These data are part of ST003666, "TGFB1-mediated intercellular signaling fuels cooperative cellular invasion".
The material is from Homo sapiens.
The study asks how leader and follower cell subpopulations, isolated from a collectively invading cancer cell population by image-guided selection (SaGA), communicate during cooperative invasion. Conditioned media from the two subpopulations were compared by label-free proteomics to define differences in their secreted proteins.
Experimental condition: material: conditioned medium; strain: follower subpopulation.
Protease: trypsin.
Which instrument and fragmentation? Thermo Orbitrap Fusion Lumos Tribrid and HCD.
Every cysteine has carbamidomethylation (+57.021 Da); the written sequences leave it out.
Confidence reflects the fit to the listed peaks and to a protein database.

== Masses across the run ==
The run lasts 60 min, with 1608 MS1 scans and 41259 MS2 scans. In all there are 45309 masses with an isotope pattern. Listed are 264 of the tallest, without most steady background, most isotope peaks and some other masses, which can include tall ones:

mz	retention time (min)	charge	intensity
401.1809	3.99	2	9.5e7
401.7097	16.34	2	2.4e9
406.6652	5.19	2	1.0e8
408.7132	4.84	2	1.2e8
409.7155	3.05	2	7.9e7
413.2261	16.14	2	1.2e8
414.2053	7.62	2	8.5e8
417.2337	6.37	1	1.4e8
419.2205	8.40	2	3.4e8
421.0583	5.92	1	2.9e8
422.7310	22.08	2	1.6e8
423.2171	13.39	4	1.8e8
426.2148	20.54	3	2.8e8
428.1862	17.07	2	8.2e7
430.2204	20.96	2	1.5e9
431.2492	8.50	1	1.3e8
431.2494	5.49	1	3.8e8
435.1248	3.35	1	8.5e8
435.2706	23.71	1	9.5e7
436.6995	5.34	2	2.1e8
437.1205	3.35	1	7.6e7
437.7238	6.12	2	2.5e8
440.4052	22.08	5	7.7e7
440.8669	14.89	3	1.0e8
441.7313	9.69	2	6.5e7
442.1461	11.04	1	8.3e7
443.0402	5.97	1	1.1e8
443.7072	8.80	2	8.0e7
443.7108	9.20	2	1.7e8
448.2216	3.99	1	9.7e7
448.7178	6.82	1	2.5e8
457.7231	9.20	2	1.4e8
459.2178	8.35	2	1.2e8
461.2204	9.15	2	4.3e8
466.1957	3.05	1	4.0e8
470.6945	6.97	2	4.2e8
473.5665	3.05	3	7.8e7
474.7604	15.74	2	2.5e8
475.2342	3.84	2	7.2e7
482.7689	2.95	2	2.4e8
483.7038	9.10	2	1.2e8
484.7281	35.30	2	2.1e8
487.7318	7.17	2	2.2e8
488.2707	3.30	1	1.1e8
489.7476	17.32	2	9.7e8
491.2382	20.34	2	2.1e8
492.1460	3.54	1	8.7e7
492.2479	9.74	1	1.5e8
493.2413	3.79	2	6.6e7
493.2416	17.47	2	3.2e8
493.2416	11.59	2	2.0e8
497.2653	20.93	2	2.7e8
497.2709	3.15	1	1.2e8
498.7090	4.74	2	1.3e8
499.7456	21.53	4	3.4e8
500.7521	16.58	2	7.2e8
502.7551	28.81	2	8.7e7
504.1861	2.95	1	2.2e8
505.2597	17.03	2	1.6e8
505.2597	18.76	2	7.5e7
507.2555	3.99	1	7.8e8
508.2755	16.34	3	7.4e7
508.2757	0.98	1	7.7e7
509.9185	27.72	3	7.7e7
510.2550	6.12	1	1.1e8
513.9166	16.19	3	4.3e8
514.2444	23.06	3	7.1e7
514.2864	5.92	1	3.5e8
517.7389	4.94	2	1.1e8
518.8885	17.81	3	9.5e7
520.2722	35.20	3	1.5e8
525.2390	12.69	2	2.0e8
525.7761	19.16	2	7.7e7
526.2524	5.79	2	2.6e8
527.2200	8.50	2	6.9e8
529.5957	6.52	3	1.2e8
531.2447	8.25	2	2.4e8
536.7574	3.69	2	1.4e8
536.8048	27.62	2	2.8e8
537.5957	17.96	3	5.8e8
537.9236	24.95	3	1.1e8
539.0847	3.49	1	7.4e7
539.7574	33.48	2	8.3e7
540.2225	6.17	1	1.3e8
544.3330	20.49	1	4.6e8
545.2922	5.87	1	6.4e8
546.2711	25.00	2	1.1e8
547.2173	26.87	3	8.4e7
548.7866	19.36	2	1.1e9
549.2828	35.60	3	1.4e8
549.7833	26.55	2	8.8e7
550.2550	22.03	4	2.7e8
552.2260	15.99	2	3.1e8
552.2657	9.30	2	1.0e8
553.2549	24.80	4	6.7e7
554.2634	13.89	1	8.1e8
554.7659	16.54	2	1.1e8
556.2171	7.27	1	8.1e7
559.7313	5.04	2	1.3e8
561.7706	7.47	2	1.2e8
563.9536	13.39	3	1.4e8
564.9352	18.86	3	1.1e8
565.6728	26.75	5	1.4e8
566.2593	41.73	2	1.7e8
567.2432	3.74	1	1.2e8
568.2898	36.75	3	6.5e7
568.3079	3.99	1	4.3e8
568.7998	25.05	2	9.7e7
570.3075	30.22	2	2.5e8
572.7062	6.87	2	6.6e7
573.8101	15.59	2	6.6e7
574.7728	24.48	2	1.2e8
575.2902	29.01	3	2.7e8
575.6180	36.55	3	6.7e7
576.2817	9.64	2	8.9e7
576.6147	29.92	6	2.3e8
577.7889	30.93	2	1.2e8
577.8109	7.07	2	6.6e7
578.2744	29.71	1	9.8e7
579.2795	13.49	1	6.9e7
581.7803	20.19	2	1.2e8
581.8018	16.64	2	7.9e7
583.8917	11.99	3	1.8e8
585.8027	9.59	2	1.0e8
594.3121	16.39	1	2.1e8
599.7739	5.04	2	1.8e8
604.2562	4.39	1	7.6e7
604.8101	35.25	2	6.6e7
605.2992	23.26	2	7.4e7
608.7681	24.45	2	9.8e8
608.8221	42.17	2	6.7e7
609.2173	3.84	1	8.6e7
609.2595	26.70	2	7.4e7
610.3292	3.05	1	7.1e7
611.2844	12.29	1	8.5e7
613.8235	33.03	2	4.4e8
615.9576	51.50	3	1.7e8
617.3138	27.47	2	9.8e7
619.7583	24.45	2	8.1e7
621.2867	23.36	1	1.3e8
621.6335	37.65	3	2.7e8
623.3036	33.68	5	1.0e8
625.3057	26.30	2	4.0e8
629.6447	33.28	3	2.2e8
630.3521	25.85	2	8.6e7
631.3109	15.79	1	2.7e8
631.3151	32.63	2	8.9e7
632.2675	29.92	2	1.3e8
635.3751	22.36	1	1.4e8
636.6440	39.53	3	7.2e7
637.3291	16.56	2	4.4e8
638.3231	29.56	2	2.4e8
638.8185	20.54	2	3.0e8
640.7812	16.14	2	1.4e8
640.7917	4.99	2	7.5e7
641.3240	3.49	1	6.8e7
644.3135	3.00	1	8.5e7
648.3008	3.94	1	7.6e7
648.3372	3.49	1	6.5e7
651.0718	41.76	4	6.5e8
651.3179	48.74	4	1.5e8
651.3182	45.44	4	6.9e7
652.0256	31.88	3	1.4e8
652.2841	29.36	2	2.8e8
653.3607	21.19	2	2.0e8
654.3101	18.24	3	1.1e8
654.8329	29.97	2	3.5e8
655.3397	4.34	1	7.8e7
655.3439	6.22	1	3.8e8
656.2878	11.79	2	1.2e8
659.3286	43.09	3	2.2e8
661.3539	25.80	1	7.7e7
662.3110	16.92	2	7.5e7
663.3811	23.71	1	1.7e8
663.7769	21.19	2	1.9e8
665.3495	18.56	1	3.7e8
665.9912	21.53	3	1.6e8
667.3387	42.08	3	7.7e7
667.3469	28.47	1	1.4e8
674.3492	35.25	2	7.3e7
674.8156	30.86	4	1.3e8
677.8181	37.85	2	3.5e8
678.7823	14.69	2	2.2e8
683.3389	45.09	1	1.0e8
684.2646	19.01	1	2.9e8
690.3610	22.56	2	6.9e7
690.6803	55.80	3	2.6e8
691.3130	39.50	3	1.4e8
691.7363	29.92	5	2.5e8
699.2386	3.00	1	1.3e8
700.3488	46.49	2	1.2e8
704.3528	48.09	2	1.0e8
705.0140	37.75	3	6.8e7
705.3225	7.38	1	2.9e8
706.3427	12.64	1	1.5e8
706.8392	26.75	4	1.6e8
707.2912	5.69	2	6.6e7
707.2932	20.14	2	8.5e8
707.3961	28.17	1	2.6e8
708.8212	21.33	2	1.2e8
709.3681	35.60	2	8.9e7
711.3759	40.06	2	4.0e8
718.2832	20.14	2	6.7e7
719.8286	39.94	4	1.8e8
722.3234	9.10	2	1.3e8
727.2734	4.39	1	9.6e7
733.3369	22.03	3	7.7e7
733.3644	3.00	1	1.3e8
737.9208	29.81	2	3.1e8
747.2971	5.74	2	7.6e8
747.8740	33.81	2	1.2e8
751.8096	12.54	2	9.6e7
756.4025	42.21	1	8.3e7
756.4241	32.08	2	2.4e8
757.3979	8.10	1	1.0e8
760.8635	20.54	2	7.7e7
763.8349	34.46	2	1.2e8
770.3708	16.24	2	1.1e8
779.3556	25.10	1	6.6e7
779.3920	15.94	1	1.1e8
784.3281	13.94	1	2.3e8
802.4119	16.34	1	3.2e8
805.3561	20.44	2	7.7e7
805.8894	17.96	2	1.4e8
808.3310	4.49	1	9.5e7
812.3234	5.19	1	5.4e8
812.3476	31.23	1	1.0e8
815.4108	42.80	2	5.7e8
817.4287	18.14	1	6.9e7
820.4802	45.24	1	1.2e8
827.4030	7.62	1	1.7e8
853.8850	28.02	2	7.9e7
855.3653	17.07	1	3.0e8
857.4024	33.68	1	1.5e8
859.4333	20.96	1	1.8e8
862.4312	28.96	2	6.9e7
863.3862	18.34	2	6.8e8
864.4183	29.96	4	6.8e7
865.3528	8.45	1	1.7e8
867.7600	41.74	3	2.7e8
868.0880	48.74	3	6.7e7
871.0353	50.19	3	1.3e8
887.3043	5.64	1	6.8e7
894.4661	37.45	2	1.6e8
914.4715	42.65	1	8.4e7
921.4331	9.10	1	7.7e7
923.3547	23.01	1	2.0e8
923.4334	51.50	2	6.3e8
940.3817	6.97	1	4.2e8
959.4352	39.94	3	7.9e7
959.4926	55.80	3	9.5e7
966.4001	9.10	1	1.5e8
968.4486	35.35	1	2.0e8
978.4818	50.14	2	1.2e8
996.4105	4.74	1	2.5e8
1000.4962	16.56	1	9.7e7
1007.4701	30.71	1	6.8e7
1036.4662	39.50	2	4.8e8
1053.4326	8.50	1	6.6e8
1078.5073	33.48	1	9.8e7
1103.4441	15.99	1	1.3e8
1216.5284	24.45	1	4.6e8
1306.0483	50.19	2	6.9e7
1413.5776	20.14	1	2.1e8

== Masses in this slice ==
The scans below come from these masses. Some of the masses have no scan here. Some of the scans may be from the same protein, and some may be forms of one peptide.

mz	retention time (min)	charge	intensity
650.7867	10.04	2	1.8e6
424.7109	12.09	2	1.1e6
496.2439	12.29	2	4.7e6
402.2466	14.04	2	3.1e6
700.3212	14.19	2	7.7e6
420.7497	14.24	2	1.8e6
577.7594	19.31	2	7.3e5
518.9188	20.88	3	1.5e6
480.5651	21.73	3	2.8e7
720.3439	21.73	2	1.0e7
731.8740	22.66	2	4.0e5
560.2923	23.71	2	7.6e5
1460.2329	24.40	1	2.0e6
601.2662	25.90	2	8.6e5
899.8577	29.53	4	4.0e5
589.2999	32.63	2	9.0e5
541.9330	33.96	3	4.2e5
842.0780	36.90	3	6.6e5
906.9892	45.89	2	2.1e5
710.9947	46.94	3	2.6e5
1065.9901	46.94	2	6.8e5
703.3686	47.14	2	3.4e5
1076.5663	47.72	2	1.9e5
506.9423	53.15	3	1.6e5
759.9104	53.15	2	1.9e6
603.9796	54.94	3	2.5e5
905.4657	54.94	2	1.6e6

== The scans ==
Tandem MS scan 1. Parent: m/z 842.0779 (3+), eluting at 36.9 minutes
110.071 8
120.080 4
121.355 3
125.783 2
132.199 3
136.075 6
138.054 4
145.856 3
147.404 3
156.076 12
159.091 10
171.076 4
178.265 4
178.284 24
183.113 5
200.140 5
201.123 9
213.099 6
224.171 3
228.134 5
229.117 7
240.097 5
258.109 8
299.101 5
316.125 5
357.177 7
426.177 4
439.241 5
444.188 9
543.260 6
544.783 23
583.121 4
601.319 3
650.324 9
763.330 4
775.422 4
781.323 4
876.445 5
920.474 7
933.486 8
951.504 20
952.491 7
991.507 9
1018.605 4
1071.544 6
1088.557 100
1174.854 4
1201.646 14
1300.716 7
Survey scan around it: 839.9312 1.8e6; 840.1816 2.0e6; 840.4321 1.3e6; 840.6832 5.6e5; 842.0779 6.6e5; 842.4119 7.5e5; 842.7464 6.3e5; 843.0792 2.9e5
Labelled peaks: 156.08 -> y1 | 213.10 -> y2 | 650.32 -> y7 | 920.47 -> y10 | 991.51 -> y11 | 1088.56 -> y12 | 544.78 -> y12 2+ | 1201.65 -> y13 | 601.32 -> y13 2+ | 1300.72 -> y14 | 229.12 -> b2 | 781.32 -> b8 | 1071.54 -> y12-NH3 | 763.33 -> b8-H2O | 201.12 -> a2 | 200.14 -> int(QV-CO) | 228.13 -> int(QV) | 240.10 -> int(EQ-H2O) | 258.11 -> int(EQ) | 357.18 -> int(EQV) | 426.18 -> int(WEQ-H2O) | 439.24 -> int(PAGGR) | 444.19 -> int(WEQ) | 110.07 -> imm H | 136.08 -> imm Y | 159.09 -> imm W
Ranking:
1. LDSTSGGYWEQVIPAGGRPPAATGH | 90%

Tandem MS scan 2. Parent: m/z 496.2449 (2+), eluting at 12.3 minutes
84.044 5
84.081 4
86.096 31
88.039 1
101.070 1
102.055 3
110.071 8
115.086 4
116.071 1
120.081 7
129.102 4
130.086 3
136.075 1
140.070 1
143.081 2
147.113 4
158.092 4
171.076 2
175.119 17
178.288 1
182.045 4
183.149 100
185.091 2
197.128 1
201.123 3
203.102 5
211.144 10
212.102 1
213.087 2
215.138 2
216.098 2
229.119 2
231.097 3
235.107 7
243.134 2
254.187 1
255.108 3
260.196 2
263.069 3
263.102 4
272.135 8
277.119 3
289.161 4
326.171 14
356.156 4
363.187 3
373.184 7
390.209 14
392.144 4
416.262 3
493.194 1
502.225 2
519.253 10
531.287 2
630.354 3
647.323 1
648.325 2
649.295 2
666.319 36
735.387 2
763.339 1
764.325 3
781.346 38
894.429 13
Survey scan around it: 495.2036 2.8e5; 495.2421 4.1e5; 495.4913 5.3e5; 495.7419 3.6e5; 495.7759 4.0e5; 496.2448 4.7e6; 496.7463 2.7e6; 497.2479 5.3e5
Labelled peaks: 175.12 -> y1 | 289.16 -> y2 | 390.21 -> y3 | 519.25 -> y4 | 666.32 -> y5 | 781.35 -> y6 | 894.43 -> y7 | 211.14 -> b2 | 326.17 -> b3 | 158.09 -> y1-NH3 | 272.14 -> y2-NH3 | 373.18 -> y3-NH3 | 502.23 -> y4-NH3 | 649.30 -> y5-NH3 | 763.34 -> y6-H2O | 764.33 -> y6-NH3 | 183.15 -> a2 | 201.12 -> int(ID-CO) | 203.10 -> int(ET-CO) | 213.09 -> int(ET-H2O) | 216.10 -> int(TN) | 229.12 -> int(ID) | 231.10 -> int(ET) | 235.11 -> int(DF-CO) | 263.10 -> int(DF) | 277.12 -> int(FE) | 392.14 -> int(DFE) | 493.19 -> int(DFET) | 84.04 -> imm E-H2O | 86.10 -> imm L/I | 88.04 -> imm D | 102.06 -> imm E | 120.08 -> imm F
Ranking:
1. PIDFETNR | 99%

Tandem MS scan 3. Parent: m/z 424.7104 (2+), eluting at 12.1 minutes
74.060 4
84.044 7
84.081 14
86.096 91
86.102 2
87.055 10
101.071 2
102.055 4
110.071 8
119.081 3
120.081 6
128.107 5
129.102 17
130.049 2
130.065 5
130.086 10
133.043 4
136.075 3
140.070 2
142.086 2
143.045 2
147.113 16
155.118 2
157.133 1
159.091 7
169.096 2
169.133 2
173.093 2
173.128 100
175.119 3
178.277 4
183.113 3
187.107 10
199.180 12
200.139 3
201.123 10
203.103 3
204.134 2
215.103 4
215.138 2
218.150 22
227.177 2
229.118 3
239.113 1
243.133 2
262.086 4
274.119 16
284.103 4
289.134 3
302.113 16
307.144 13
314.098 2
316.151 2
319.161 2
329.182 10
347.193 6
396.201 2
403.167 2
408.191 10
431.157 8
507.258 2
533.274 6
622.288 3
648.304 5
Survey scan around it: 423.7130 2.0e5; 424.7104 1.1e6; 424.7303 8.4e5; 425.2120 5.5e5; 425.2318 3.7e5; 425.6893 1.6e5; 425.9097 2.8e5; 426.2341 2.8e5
Labelled peaks: 147.11 -> y1 | 218.15 -> y2 | 347.19 -> y3 | 533.27 -> y4 | 648.30 -> y5 | 201.12 -> b2 | 316.15 -> b3 | 129.10 -> y1-H2O | 130.09 -> y1-NH3 | 200.14 -> y2-H2O | 329.18 -> y3-H2O | 183.11 -> b2-H2O | 173.13 -> a2 | 229.12 -> int(LD) | 274.12 -> int(DW-CO) | 302.11 -> int(DW) | 431.16 -> int(DWE) | 84.04 -> imm E-H2O | 84.08 -> imm K-NH3 | 86.10 -> imm L/I | 102.06 -> imm E | 159.09 -> imm W
Ranking:
1. SLDWEAK | 98%

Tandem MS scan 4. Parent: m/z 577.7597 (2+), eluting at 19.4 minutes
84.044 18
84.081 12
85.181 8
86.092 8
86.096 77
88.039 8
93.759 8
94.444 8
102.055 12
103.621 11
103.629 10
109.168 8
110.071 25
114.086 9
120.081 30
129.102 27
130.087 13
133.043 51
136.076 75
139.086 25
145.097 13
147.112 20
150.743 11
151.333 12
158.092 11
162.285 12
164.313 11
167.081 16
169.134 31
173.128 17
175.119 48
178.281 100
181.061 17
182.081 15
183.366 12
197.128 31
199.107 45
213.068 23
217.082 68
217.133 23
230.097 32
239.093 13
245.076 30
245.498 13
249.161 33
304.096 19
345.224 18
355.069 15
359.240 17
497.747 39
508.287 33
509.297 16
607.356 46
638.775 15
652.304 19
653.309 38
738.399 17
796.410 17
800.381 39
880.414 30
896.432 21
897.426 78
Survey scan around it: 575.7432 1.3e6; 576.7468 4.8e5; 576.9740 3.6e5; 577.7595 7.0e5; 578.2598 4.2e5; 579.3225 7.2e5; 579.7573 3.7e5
Labelled peaks: 175.12 -> y1 | 345.22 -> y3 | 508.29 -> y4 | 607.36 -> y5 | 738.40 -> y6 | 245.08 -> b2 | 158.09 -> y1-NH3 | 88.04 -> a1 | 217.08 -> a2 | 304.10 -> int(DGM) | 84.04 -> imm E-H2O | 102.06 -> imm E | 136.08 -> imm Y
Ranking:
1. DEDGMVYAVR | 99%

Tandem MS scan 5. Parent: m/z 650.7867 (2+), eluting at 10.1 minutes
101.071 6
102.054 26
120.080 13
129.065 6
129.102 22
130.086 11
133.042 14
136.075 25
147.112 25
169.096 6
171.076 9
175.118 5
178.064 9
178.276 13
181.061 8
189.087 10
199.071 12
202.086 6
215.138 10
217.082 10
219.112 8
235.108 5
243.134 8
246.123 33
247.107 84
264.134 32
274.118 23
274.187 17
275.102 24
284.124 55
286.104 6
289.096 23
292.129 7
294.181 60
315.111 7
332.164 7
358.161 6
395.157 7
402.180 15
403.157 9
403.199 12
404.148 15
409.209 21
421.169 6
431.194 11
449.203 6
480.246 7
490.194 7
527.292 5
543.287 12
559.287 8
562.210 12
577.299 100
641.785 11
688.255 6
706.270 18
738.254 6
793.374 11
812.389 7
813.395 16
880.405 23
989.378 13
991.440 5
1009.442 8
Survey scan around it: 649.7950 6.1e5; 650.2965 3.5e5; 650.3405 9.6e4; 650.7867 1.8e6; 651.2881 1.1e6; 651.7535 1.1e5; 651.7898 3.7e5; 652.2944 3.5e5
Labelled peaks: 147.11 -> y1 | 294.18 -> y2 | 409.21 -> y3 | 480.25 -> y4 | 577.30 -> y5 | 793.37 -> y7 | 880.41 -> y8 | 1009.44 -> y9 | 292.13 -> b2 | 421.17 -> b3 | 129.10 -> y1-H2O | 130.09 -> y1-NH3 | 559.29 -> y5-H2O | 991.44 -> y9-H2O | 274.12 -> b2-H2O | 275.10 -> b2-NH3 | 403.16 -> b3-H2O | 404.15 -> b3-NH3 | 490.19 -> b4-H2O | 706.27 -> b6-H2O | 989.38 -> b9-H2O | 101.07 -> a1 | 264.13 -> a2 | 641.79 -> parent-H2O 2+ | 169.10 -> int(PA) | 189.09 -> int(ES-CO) | 199.07 -> int(ES-H2O) | 217.08 -> int(ES) | 284.12 -> int(PAD) | 431.19 -> int(PADF) | 102.05 -> imm E | 120.08 -> imm F | 136.08 -> imm Y
Ranking:
1. QYESSEPADFK | 99%

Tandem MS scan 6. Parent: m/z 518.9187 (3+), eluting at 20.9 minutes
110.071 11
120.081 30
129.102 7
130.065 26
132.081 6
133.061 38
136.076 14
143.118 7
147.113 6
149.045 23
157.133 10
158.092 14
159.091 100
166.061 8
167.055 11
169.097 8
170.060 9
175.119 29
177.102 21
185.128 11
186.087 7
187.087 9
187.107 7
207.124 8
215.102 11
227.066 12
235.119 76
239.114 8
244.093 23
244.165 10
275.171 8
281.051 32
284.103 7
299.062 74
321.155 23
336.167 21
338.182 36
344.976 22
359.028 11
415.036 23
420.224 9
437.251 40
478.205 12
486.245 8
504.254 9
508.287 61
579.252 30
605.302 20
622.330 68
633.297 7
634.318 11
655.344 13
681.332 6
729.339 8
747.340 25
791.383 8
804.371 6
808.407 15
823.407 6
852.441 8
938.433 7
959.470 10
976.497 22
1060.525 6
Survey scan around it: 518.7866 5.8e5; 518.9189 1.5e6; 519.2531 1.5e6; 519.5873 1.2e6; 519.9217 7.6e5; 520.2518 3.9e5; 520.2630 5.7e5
Labelled peaks: 175.12 -> y1 | 338.18 -> y2 | 437.25 -> y3 | 508.29 -> y4 | 622.33 -> y5 | 808.41 -> y6 | 976.50 -> y8 | 244.09 -> b2 | 478.21 -> b4 | 579.25 -> b5 | 747.34 -> b7 | 158.09 -> y1-NH3 | 321.16 -> y2-NH3 | 420.22 -> y3-NH3 | 605.30 -> y5-NH3 | 791.38 -> y6-NH3 | 959.47 -> y8-NH3 | 1060.53 -> y9-NH3 | 227.07 -> b2-NH3 | 169.10 -> int(PA) | 186.09 -> int(NA) | 207.12 -> int(PH-CO) | 235.12 -> int(PH) | 239.11 -> int(HT) | 336.17 -> int(PHT) | 504.25 -> int(PHTPA) | 110.07 -> imm H | 136.08 -> imm Y | 159.09 -> imm W
Ranking:
1. DQPHTPAWNAVYR | 99%

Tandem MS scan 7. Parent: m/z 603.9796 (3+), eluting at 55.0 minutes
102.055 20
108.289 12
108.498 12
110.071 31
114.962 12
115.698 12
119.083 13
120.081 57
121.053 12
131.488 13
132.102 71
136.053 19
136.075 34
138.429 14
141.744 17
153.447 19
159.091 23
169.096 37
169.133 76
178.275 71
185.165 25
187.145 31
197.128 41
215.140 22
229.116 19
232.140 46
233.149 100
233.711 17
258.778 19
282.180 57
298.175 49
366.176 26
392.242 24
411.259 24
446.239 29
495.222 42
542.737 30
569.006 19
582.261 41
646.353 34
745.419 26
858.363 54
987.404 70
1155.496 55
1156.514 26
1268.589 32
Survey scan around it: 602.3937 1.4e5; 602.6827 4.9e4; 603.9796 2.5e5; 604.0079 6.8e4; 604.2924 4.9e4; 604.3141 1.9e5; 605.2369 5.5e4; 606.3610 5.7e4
Labelled peaks: 132.10 -> y1 | 233.15 -> y2 | 229.12 -> b2 | 366.18 -> b3 | 495.22 -> b4 | 582.26 -> b5 | 858.36 -> b7 | 987.40 -> b8 | 542.74 -> b9 2+ | 1155.50 -> b10 | 1268.59 -> b11 | 215.14 -> y2-H2O | 411.26 -> y4-H2O | 169.10 -> int(PA) | 169.13 -> int(PV-CO) | 197.13 -> int(PV) | 282.18 -> int(PAL) | 298.18 -> int(PVT) | 102.06 -> imm E | 110.07 -> imm H | 120.08 -> imm F
Ranking:
1. VEHESFEEPALIPVTL | 99%

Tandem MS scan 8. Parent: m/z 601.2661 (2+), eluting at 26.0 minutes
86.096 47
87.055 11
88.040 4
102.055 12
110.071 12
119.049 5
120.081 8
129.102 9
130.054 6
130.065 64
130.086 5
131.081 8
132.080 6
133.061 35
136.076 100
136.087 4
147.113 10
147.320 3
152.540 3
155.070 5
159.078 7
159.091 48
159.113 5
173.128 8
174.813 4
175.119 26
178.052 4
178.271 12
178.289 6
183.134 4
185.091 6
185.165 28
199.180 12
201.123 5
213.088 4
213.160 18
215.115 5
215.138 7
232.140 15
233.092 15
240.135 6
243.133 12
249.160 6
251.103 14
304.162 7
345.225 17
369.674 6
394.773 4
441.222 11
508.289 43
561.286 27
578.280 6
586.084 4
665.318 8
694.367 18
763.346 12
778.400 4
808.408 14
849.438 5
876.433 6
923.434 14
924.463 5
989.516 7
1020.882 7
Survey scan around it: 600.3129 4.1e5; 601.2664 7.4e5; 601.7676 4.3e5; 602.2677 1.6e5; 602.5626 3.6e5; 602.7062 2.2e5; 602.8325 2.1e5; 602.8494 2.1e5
Labelled peaks: 175.12 -> y1 | 232.14 -> y2 | 345.23 -> y3 | 508.29 -> y4 | 694.37 -> y5 | 808.41 -> y6 | 923.43 -> y7 | 215.12 -> y2-NH3 | 251.10 -> a2 | 86.10 -> imm L/I | 87.06 -> imm N | 88.04 -> imm D | 136.08 -> imm Y | 159.09 -> imm W
Ranking:
1. YDDNWYLGR | 99%

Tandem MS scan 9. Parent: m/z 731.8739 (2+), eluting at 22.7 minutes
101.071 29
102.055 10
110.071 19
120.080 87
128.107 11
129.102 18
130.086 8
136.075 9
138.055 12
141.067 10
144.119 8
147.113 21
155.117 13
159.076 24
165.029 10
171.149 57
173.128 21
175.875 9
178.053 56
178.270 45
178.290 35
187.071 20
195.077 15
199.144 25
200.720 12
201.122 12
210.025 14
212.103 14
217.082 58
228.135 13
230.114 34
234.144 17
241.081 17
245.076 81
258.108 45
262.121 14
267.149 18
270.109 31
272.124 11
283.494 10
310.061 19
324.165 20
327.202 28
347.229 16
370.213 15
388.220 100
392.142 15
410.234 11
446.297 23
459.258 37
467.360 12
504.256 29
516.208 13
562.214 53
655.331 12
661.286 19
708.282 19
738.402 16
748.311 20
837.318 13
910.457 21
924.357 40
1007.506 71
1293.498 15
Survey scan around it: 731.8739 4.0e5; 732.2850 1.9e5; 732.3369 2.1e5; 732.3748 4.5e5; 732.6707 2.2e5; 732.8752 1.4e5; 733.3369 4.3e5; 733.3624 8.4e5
Labelled peaks: 147.11 -> y1 | 347.23 -> y3 | 446.30 -> y4 | 738.40 -> y6 | 910.46 -> y8 | 1007.51 -> y9 | 504.26 -> y9 2+ | 199.14 -> b2 | 327.20 -> b3 | 129.10 -> y1-H2O | 130.09 -> y1-NH3 | 171.15 -> a2 | 270.11 -> int(PGD) | 562.21 -> int(PGDYE) | 661.29 -> int(PGDYEV) | 101.07 -> imm Q | 102.06 -> imm E | 136.08 -> imm Y
Ranking:
1. VVQEPGDYEVSIK | 99%

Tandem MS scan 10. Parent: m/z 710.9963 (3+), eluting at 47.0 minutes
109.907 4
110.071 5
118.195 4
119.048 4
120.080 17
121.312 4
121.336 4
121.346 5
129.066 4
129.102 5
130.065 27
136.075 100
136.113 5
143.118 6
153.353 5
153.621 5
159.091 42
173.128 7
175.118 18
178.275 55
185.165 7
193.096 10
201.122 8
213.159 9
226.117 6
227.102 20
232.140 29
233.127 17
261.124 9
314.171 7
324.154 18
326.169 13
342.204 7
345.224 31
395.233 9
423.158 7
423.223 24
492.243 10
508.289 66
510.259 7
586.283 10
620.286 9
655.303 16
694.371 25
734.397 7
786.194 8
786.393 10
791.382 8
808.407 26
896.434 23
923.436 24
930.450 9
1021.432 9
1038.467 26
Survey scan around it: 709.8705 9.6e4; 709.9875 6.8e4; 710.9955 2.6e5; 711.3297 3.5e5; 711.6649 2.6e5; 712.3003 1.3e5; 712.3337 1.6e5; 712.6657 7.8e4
Against scan 8, the neutral mass is about 929.45 Da heavier. Recurring here: that scan's y1, y2, y3, y4, y5, y6 and y7.
Labelled peaks: 175.12 -> y1 | 232.14 -> y2 | 345.22 -> y3 | 508.29 -> y4 | 694.37 -> y5 | 808.41 -> y6 | 923.44 -> y7 | 1038.47 -> y8 | 261.12 -> b2 | 586.28 -> b5 | 786.39 -> b7 | 930.45 -> b9 | 791.38 -> y6-NH3 | 1021.43 -> y8-NH3 | 655.30 -> b6-H2O | 233.13 -> a2 | 173.13 -> int(SI-CO) | 201.12 -> int(SI) | 227.10 -> int(PE) | 324.15 -> int(PPE) | 326.17 -> int(PEV) | 423.22 -> int(PPEV) | 510.26 -> int(PPEVS) | 136.08 -> imm Y | 159.09 -> imm W
Ranking:
1. YPPEVSISGYDDNWYLGR | 99%

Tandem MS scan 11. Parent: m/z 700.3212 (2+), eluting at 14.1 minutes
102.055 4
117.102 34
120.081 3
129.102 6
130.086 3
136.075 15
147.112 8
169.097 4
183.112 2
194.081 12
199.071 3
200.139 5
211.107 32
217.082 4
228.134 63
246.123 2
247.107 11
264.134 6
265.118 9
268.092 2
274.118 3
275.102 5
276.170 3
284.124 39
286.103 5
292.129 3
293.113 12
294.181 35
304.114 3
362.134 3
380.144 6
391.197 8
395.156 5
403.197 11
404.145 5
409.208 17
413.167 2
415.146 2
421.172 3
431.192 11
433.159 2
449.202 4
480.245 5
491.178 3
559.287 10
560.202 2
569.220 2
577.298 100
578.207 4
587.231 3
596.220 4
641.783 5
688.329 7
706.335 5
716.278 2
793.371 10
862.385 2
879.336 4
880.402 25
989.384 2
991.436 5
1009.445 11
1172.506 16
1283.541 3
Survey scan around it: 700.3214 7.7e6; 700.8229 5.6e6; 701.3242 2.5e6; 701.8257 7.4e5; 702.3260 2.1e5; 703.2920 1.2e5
Against scan 5, this peptide measures about 99.07 Da heavier. Recurring here: scan 5's y1, y2, y3, y4, y5, y7, y8 and y9. Shifted by that mass: that scan's b2 to 391.20 (b3 here).
Labelled peaks: 147.11 -> y1 | 294.18 -> y2 | 409.21 -> y3 | 480.25 -> y4 | 577.30 -> y5 | 706.34 -> y6 | 793.37 -> y7 | 880.40 -> y8 | 1009.45 -> y9 | 1172.51 -> y10 | 228.13 -> b2 | 391.20 -> b3 | 991.44 -> b9 | 129.10 -> y1-H2O | 130.09 -> y1-NH3 | 276.17 -> y2-H2O | 559.29 -> y5-H2O | 688.33 -> y6-H2O | 862.39 -> y8-H2O | 1283.54 -> y11-NH3 | 641.78 -> y11-H2O 2+ | 211.11 -> b2-NH3 | 200.14 -> a2 | 169.10 -> int(PA) | 199.07 -> int(ES-H2O) | 217.08 -> int(ES) | 264.13 -> int(QY-CO) | 265.12 -> int(YE-CO) | 275.10 -> int(YE-H2O) | 284.12 -> int(PAD) | 286.10 -> int(ESS-H2O) | 292.13 -> int(QY) | 293.11 -> int(YE) | 304.11 -> int(ESS) | 362.13 -> int(YES-H2O) | 380.14 -> int(YES) | 413.17 -> int(EPAD) | 421.17 -> int(QYE) | 431.19 -> int(PADF) | 433.16 -> int(ESSE) | 102.06 -> imm E | 120.08 -> imm F | 136.08 -> imm Y
Ranking:
1. VQYESSEPADFK | 99%

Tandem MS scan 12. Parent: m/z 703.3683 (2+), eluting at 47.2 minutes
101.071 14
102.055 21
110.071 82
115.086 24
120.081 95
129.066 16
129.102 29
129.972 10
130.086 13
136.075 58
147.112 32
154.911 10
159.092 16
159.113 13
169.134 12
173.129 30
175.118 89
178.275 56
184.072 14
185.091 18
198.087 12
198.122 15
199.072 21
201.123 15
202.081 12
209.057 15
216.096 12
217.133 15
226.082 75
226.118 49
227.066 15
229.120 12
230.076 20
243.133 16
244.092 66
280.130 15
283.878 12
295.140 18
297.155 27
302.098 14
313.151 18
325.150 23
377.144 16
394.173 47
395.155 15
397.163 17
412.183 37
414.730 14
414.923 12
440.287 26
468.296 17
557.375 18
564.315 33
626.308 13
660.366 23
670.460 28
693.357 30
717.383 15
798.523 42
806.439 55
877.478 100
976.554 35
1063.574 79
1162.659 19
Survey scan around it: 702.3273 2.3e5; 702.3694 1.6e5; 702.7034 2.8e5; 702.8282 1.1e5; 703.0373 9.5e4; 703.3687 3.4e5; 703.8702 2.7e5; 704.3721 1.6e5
Labelled peaks: 175.12 -> y1 | 564.32 -> y4 | 693.36 -> y5 | 806.44 -> y6 | 877.48 -> y7 | 976.55 -> y8 | 1063.57 -> y9 | 1162.66 -> y10 | 244.09 -> b2 | 226.08 -> b2-H2O | 227.07 -> b2-NH3 | 325.15 -> b3-H2O | 412.18 -> b4-H2O | 102.06 -> a1 | 216.10 -> a2 | 243.13 -> int(LE) | 120.08 -> imm F
Ranking:
1. ENVSVALEFLER | 99%

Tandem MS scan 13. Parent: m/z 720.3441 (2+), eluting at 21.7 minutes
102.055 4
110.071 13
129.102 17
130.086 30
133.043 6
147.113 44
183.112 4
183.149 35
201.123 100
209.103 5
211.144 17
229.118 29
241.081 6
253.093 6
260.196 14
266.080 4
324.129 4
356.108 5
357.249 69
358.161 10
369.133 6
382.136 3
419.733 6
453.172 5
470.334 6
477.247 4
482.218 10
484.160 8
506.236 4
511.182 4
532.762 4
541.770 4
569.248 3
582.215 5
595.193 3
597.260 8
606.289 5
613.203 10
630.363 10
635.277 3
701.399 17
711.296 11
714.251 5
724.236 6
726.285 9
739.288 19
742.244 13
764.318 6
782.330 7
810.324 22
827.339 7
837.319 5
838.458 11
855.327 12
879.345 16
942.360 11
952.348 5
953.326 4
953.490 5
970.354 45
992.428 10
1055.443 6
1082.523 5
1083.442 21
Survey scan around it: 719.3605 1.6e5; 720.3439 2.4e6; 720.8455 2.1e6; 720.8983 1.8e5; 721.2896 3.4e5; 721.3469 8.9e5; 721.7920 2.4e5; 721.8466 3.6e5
Labelled peaks: 147.11 -> y1 | 260.20 -> y2 | 357.25 -> y3 | 470.33 -> y4 | 630.36 -> y5 | 701.40 -> y6 | 838.46 -> y7 | 419.73 -> y7 2+ | 953.49 -> y8 | 477.25 -> y8 2+ | 1082.52 -> y9 | 541.77 -> y9 2+ | 606.29 -> y10 2+ | 229.12 -> b2 | 358.16 -> b3 | 739.29 -> b6 | 810.32 -> b7 | 970.35 -> b8 | 1083.44 -> b9 | 129.10 -> y1-H2O | 130.09 -> y1-NH3 | 532.76 -> y9-H2O 2+ | 952.35 -> b8-H2O | 201.12 -> a2 | 711.30 -> a6 | 782.33 -> a7 | 942.36 -> a8 | 1055.44 -> a9 | 183.15 -> int(IP-CO) | 209.10 -> int(HA) | 211.14 -> int(IP) | 253.09 -> int(DH) | 324.13 -> int(DHA) | 369.13 -> int(HAC) | 382.14 -> int(EDH) | 453.17 -> int(EDHA) | 482.22 -> int(HACI) | 484.16 -> int(DHAC) | 102.06 -> imm E | 110.07 -> imm H | 133.04 -> imm C(cam)
Ranking:
1. DLEEDHACIPIK | 99%

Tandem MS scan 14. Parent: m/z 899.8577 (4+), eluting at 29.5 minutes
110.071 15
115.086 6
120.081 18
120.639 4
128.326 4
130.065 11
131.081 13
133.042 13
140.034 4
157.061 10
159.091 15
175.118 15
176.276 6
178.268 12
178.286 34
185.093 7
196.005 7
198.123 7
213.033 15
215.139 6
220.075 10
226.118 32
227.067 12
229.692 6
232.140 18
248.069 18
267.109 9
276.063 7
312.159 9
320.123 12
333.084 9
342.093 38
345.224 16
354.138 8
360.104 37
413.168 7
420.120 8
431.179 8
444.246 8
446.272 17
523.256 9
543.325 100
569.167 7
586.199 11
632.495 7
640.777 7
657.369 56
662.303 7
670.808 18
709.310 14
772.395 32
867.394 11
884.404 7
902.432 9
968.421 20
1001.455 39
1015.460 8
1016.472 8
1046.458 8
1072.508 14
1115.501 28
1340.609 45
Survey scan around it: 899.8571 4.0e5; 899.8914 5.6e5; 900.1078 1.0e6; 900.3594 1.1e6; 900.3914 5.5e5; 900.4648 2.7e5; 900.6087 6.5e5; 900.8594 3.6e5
Labelled peaks: 175.12 -> y1 | 232.14 -> y2 | 345.22 -> y3 | 446.27 -> y4 | 543.33 -> y5 | 657.37 -> y6 | 772.40 -> y7 | 1072.51 -> y10 | 248.07 -> b2 | 420.12 -> b4 | 884.40 -> y8-NH3 | 220.08 -> a2 | 320.12 -> int(DGF) | 333.08 -> int(CDG) | 110.07 -> imm H | 120.08 -> imm F | 133.04 -> imm C(cam) | 159.09 -> imm W
Ranking:
1. SCDGFLTCHECLQSHECGWCGNEDNPTLGR | 90%

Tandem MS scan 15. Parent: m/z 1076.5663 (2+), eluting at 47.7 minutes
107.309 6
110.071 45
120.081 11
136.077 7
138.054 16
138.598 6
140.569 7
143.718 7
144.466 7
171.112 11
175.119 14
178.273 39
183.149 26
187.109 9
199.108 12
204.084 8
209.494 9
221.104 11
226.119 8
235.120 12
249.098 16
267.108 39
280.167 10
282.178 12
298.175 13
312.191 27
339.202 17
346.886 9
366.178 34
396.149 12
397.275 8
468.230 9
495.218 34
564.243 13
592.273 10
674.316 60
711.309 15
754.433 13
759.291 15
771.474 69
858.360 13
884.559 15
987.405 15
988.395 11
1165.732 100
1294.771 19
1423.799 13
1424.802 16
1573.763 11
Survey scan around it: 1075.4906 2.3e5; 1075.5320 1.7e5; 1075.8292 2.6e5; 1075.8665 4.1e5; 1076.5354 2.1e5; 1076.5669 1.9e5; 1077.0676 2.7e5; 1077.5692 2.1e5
Relative to scan 7, this peptide measures about 342.20 Da heavier. Recurring here: scan 7's b3, b4, b7 and b8.
Labelled peaks: 175.12 -> y1 | 771.47 -> y7 | 884.56 -> y8 | 1165.73 -> y11 | 1294.77 -> y12 | 1423.80 -> y13 | 366.18 -> b3 | 495.22 -> b4 | 858.36 -> b7 | 987.41 -> b8 | 564.24 -> b5-H2O | 711.31 -> b6-H2O | 187.11 -> int(SV) | 249.10 -> int(EH-H2O) | 267.11 -> int(EH) | 280.17 -> int(PVT-H2O) | 298.18 -> int(PVT) | 396.15 -> int(EHE) | 110.07 -> imm H | 120.08 -> imm F | 1424.80 -> y13 isotope
Ranking:
1. VEHESFEEPALIPVTLSVR | 90%

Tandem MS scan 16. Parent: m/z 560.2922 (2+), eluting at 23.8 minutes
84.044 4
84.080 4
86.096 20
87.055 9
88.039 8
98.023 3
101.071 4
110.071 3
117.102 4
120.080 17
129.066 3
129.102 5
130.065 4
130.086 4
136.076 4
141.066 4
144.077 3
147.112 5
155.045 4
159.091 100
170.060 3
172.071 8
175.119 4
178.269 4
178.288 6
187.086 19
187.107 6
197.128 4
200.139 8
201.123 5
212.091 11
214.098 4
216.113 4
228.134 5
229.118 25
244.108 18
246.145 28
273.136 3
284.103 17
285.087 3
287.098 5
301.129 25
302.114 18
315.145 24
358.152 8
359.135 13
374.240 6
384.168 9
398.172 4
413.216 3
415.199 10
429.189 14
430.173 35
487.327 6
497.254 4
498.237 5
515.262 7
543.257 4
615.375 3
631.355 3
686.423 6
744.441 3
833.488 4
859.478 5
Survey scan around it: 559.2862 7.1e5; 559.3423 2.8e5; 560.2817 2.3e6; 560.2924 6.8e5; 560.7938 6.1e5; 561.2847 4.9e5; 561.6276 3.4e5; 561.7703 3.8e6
Labelled peaks: 147.11 -> y1 | 374.24 -> y3 | 487.33 -> y4 | 615.38 -> y5 | 686.42 -> y6 | 833.49 -> y7 | 172.07 -> b2 | 287.10 -> b3 | 129.10 -> y1-H2O | 130.09 -> y1-NH3 | 155.05 -> b2-NH3 | 87.06 -> a1 | 144.08 -> a2 | 84.04 -> imm Q-NH3 | 84.08 -> imm K-NH3 | 86.10 -> imm L/I | 88.04 -> imm D | 101.07 -> imm Q | 120.08 -> imm F
Ranking:
1. NGDFAQLNLK | 95%

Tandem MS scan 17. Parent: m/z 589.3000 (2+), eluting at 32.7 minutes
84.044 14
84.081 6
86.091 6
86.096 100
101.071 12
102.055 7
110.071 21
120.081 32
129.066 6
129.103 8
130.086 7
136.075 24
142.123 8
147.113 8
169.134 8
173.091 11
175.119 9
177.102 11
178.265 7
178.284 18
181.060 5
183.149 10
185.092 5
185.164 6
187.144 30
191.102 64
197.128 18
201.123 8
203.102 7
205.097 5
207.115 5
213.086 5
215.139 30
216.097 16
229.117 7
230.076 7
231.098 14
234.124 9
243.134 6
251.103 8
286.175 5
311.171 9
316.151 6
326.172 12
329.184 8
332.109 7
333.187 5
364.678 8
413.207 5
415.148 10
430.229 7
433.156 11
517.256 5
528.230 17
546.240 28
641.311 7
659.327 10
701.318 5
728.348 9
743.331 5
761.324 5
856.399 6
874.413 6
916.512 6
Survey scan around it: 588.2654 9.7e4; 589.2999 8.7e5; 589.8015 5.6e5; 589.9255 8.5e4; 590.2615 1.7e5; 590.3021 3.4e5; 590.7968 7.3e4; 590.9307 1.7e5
Labelled peaks: 191.10 -> y2 | 215.14 -> b2 | 546.24 -> b5 | 659.33 -> b6 | 874.41 -> b8 | 173.09 -> y2-H2O | 286.18 -> y3-H2O | 197.13 -> b2-H2O | 326.17 -> b3-H2O | 413.21 -> b4-H2O | 528.23 -> b5-H2O | 641.31 -> b6-H2O | 728.35 -> b7-H2O | 856.40 -> b8-H2O | 187.14 -> a2 | 201.12 -> int(LS) | 203.10 -> int(TE-CO) | 213.09 -> int(TE-H2O) | 216.10 -> int(SQ) | 229.12 -> int(DL) | 231.10 -> int(TE) | 311.17 -> int(LSQ-H2O) | 316.15 -> int(SDL) | 329.18 -> int(LSQ) | 332.11 -> int(ESD) | 430.23 -> int(SQLT) | 433.16 -> int(TESD) | 84.04 -> imm E-H2O | 86.10 -> imm L/I | 101.07 -> imm Q | 102.06 -> imm E
Ranking:
1. ITESDLSQLTA | 99%

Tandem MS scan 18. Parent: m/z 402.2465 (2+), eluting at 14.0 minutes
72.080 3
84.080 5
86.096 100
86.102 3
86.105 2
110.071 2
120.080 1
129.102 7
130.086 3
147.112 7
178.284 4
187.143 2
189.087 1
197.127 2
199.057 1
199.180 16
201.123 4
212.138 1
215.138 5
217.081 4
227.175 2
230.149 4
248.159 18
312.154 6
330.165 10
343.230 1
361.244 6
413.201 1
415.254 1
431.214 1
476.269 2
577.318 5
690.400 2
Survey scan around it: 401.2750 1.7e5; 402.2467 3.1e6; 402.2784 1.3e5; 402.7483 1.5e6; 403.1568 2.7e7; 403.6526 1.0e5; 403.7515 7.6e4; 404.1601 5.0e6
Labelled peaks: 147.11 -> y1 | 248.16 -> y2 | 361.24 -> y3 | 476.27 -> y4 | 577.32 -> y5 | 690.40 -> y6 | 227.18 -> b2 | 129.10 -> y1-H2O | 130.09 -> y1-NH3 | 230.15 -> y2-H2O | 343.23 -> y3-H2O | 199.18 -> a2 | 187.14 -> int(LT-CO) | 189.09 -> int(TD-CO) | 197.13 -> int(LT-H2O) | 215.14 -> int(LT) | 217.08 -> int(TD) | 312.15 -> int(LTD-H2O) | 330.17 -> int(LTD) | 431.21 -> int(TDIT) | 84.08 -> imm K-NH3 | 86.10 -> imm L/I
Ranking:
1. ILTDITK | 99%

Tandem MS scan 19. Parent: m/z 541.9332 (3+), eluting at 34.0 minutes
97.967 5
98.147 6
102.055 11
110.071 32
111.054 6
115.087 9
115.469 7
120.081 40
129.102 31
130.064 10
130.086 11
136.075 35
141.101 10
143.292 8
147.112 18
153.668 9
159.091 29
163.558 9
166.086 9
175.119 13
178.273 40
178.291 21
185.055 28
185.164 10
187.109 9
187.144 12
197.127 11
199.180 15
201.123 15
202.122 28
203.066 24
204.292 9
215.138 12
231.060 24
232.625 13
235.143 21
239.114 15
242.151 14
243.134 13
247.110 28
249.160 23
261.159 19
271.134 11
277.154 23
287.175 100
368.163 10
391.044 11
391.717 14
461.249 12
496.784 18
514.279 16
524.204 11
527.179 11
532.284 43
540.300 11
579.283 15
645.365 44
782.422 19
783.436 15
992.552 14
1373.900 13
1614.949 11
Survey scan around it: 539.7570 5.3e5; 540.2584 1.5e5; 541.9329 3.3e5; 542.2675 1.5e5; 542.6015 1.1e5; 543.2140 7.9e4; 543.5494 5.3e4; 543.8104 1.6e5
Labelled peaks: 175.12 -> y1 | 461.25 -> y5 | 532.28 -> y6 | 645.37 -> y7 | 782.42 -> y8 | 391.72 -> y8 2+ | 992.55 -> y10 | 496.78 -> y10 2+ | 540.30 -> y11 2+ | 231.06 -> b2 | 514.28 -> y6-H2O | 527.18 -> b5-H2O | 203.07 -> a2 | 110.07 -> imm H | 159.09 -> imm W
Ranking:
1. DDAGWSPLHIAASAGR | 99%

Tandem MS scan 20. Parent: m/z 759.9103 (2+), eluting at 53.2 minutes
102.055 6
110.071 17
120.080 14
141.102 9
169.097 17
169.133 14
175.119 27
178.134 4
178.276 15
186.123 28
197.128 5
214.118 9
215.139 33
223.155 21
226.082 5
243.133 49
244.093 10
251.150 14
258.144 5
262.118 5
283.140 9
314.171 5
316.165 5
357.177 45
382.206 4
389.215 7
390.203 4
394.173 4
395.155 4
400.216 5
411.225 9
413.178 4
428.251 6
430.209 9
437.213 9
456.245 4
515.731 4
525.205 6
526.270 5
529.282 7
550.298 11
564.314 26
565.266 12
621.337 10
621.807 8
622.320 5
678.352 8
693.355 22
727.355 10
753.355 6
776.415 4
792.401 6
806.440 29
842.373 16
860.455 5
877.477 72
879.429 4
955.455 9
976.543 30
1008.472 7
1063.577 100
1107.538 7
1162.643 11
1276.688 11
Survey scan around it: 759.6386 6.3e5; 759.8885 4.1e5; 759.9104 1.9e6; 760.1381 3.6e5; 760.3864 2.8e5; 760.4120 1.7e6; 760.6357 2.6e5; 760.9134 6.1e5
Relative to scan 12, the neutral mass is about 113.08 Da heavier. The peaks in common include scan 12's y1, y4, y5, y6, y7, y8, y9 and y10. Moved by the same mass: that scan's b2 to 357.18 (b3 here).
Labelled peaks: 175.12 -> y1 | 564.31 -> y4 | 693.36 -> y5 | 806.44 -> y6 | 877.48 -> y7 | 976.54 -> y8 | 1063.58 -> y9 | 1162.64 -> y10 | 1276.69 -> y11 | 243.13 -> b2 | 357.18 -> b3 | 456.25 -> b4 | 400.22 -> y3-NH3 | 860.46 -> y7-NH3 | 215.14 -> a2 | 428.25 -> a4 | 186.12 -> int(NV-CO) | 214.12 -> int(NV) | 226.08 -> int(EN-H2O) | 244.09 -> int(EN) | 258.14 -> int(SVA) | 314.17 -> int(ALE) | 390.20 -> int(LEF) | 102.06 -> imm E | 120.08 -> imm F
Ranking:
1. LENVSVALEFLER | 99%

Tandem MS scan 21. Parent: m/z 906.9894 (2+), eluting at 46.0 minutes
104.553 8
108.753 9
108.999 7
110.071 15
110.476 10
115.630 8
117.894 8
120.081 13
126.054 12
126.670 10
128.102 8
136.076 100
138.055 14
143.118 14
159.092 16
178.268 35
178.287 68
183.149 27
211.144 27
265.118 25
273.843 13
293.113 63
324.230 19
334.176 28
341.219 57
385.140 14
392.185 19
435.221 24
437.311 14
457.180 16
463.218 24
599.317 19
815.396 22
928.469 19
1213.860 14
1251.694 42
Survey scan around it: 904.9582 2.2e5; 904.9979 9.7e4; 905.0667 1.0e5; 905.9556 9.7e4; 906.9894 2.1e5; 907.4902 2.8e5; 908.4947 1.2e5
Labelled peaks: 341.22 -> y3 | 599.32 -> y6 | 815.40 -> y8 | 928.47 -> y9 | 1251.69 -> y12 | 334.18 -> b3 | 463.22 -> b4 | 143.12 -> a2 | 435.22 -> a4 | 324.23 -> int(PII) | 437.31 -> int(PIII) | 136.08 -> imm Y
Ranking:
1. GIYEVPIIITDSGNPPK | 90%

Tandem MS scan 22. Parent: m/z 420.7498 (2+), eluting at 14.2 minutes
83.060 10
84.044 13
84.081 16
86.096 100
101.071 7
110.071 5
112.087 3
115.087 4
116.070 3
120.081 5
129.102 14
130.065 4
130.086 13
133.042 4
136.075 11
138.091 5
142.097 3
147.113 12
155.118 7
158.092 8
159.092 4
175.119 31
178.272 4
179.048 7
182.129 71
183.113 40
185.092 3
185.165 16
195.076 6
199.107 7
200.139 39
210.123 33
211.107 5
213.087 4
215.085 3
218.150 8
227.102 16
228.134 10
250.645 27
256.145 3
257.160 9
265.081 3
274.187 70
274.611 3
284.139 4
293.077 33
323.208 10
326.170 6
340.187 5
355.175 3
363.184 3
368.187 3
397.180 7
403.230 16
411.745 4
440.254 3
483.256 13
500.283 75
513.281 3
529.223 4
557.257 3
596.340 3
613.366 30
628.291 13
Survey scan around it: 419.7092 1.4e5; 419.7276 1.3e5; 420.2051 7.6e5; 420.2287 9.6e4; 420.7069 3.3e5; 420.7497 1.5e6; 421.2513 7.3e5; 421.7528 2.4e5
Labelled peaks: 175.12 -> y1 | 274.19 -> y2 | 403.23 -> y3 | 500.28 -> y4 | 250.65 -> y4 2+ | 613.37 -> y5 | 228.13 -> b2 | 158.09 -> y1-NH3 | 257.16 -> y2-NH3 | 483.26 -> y4-NH3 | 596.34 -> y5-NH3 | 210.12 -> b2-H2O | 211.11 -> b2-NH3 | 323.21 -> b3-H2O | 101.07 -> a1 | 200.14 -> a2 | 411.75 -> parent-H2O 2+ | 199.11 -> int(PE-CO) | 227.10 -> int(PE) | 326.17 -> int(PEV) | 340.19 -> int(LPE) | 84.04 -> imm E-H2O | 86.10 -> imm L/I | 112.09 -> imm R-NH3
Ranking:
1. QVLPEVR | 99%

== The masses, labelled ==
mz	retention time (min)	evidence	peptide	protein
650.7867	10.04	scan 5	QYESSEPADFK	CDH2
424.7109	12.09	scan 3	SLDWEAK	NECTIN2
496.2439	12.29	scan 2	PIDFETNR	CDH2
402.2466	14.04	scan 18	ILTDITK	EEF2
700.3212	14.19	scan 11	VQYESSEPADFK	CDH2
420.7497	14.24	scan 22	QVLPEVR	NECTIN2
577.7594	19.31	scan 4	DEDGMVYAVR	CDH2
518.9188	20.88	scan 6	DQPHTPAWNAVYR	CDH2
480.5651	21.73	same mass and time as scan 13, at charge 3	DLEEDHACIPIK	EEF2
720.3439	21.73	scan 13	DLEEDHACIPIK	EEF2
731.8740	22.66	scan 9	VVQEPGDYEVSIK	FLNC
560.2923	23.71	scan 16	NGDFAQLNLK	CDH2
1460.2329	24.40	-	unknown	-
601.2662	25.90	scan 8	YDDNWYLGR	NECTIN2
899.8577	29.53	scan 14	SCDGFLTCHECLQSHECGWCGNEDNPTLGR	MEGF8
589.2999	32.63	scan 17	ITESDLSQLTA	FLNC
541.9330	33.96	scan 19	DDAGWSPLHIAASAGR	PSMD10
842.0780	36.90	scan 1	LDSTSGGYWEQVIPAGGRPPAATGH	MEGF8
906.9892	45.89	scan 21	GIYEVPIIITDSGNPPK	CDH2
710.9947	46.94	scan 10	YPPEVSISGYDDNWYLGR	NECTIN2
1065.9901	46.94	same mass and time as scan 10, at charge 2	YPPEVSISGYDDNWYLGR	NECTIN2
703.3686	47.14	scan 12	ENVSVALEFLER	FLNC
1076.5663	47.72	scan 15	VEHESFEEPALIPVTLSVR	NECTIN2
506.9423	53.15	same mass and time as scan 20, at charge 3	LENVSVALEFLER	FLNC
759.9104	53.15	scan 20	LENVSVALEFLER	FLNC
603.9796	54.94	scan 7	VEHESFEEPALIPVTL	NECTIN2
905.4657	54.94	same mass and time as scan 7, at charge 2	VEHESFEEPALIPVTL	NECTIN2

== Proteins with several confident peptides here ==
- Scans 1 and 14: 2 peptides of Multiple epidermal growth factor-like domains protein 8 (MEGF8, Q7Z7M0). These scans cover residues 368-392 and 1005-1034 of its 2845 residues.
- Scans 2, 4, 5, 6, 11, 16 and 21: 7 peptides of Cadherin-2 (CDH2, P19022). These scans cover residues 69-80, 82-91, 409-421, 449-456, 658-667 and 674-690 of its 906 residues.
- Scans 3, 7, 8, 10, 15 and 22: 6 peptides of Nectin-2 (NECTIN2, Q92692). These scans cover residues 37-43, 199-205 and 240-276 of its 538 residues.
- Scans 9, 12, 17 and 20: 4 peptides of Filamin-C (FLNC, Q14315). These scans cover residues 97-109, 1969-1979 and 2374-2386 of its 2725 residues.
- Scans 13 and 18: 2 peptides of Elongation factor 2 (EEF2, P13639). These scans cover residues 560-571 and 661-667 of its 858 residues.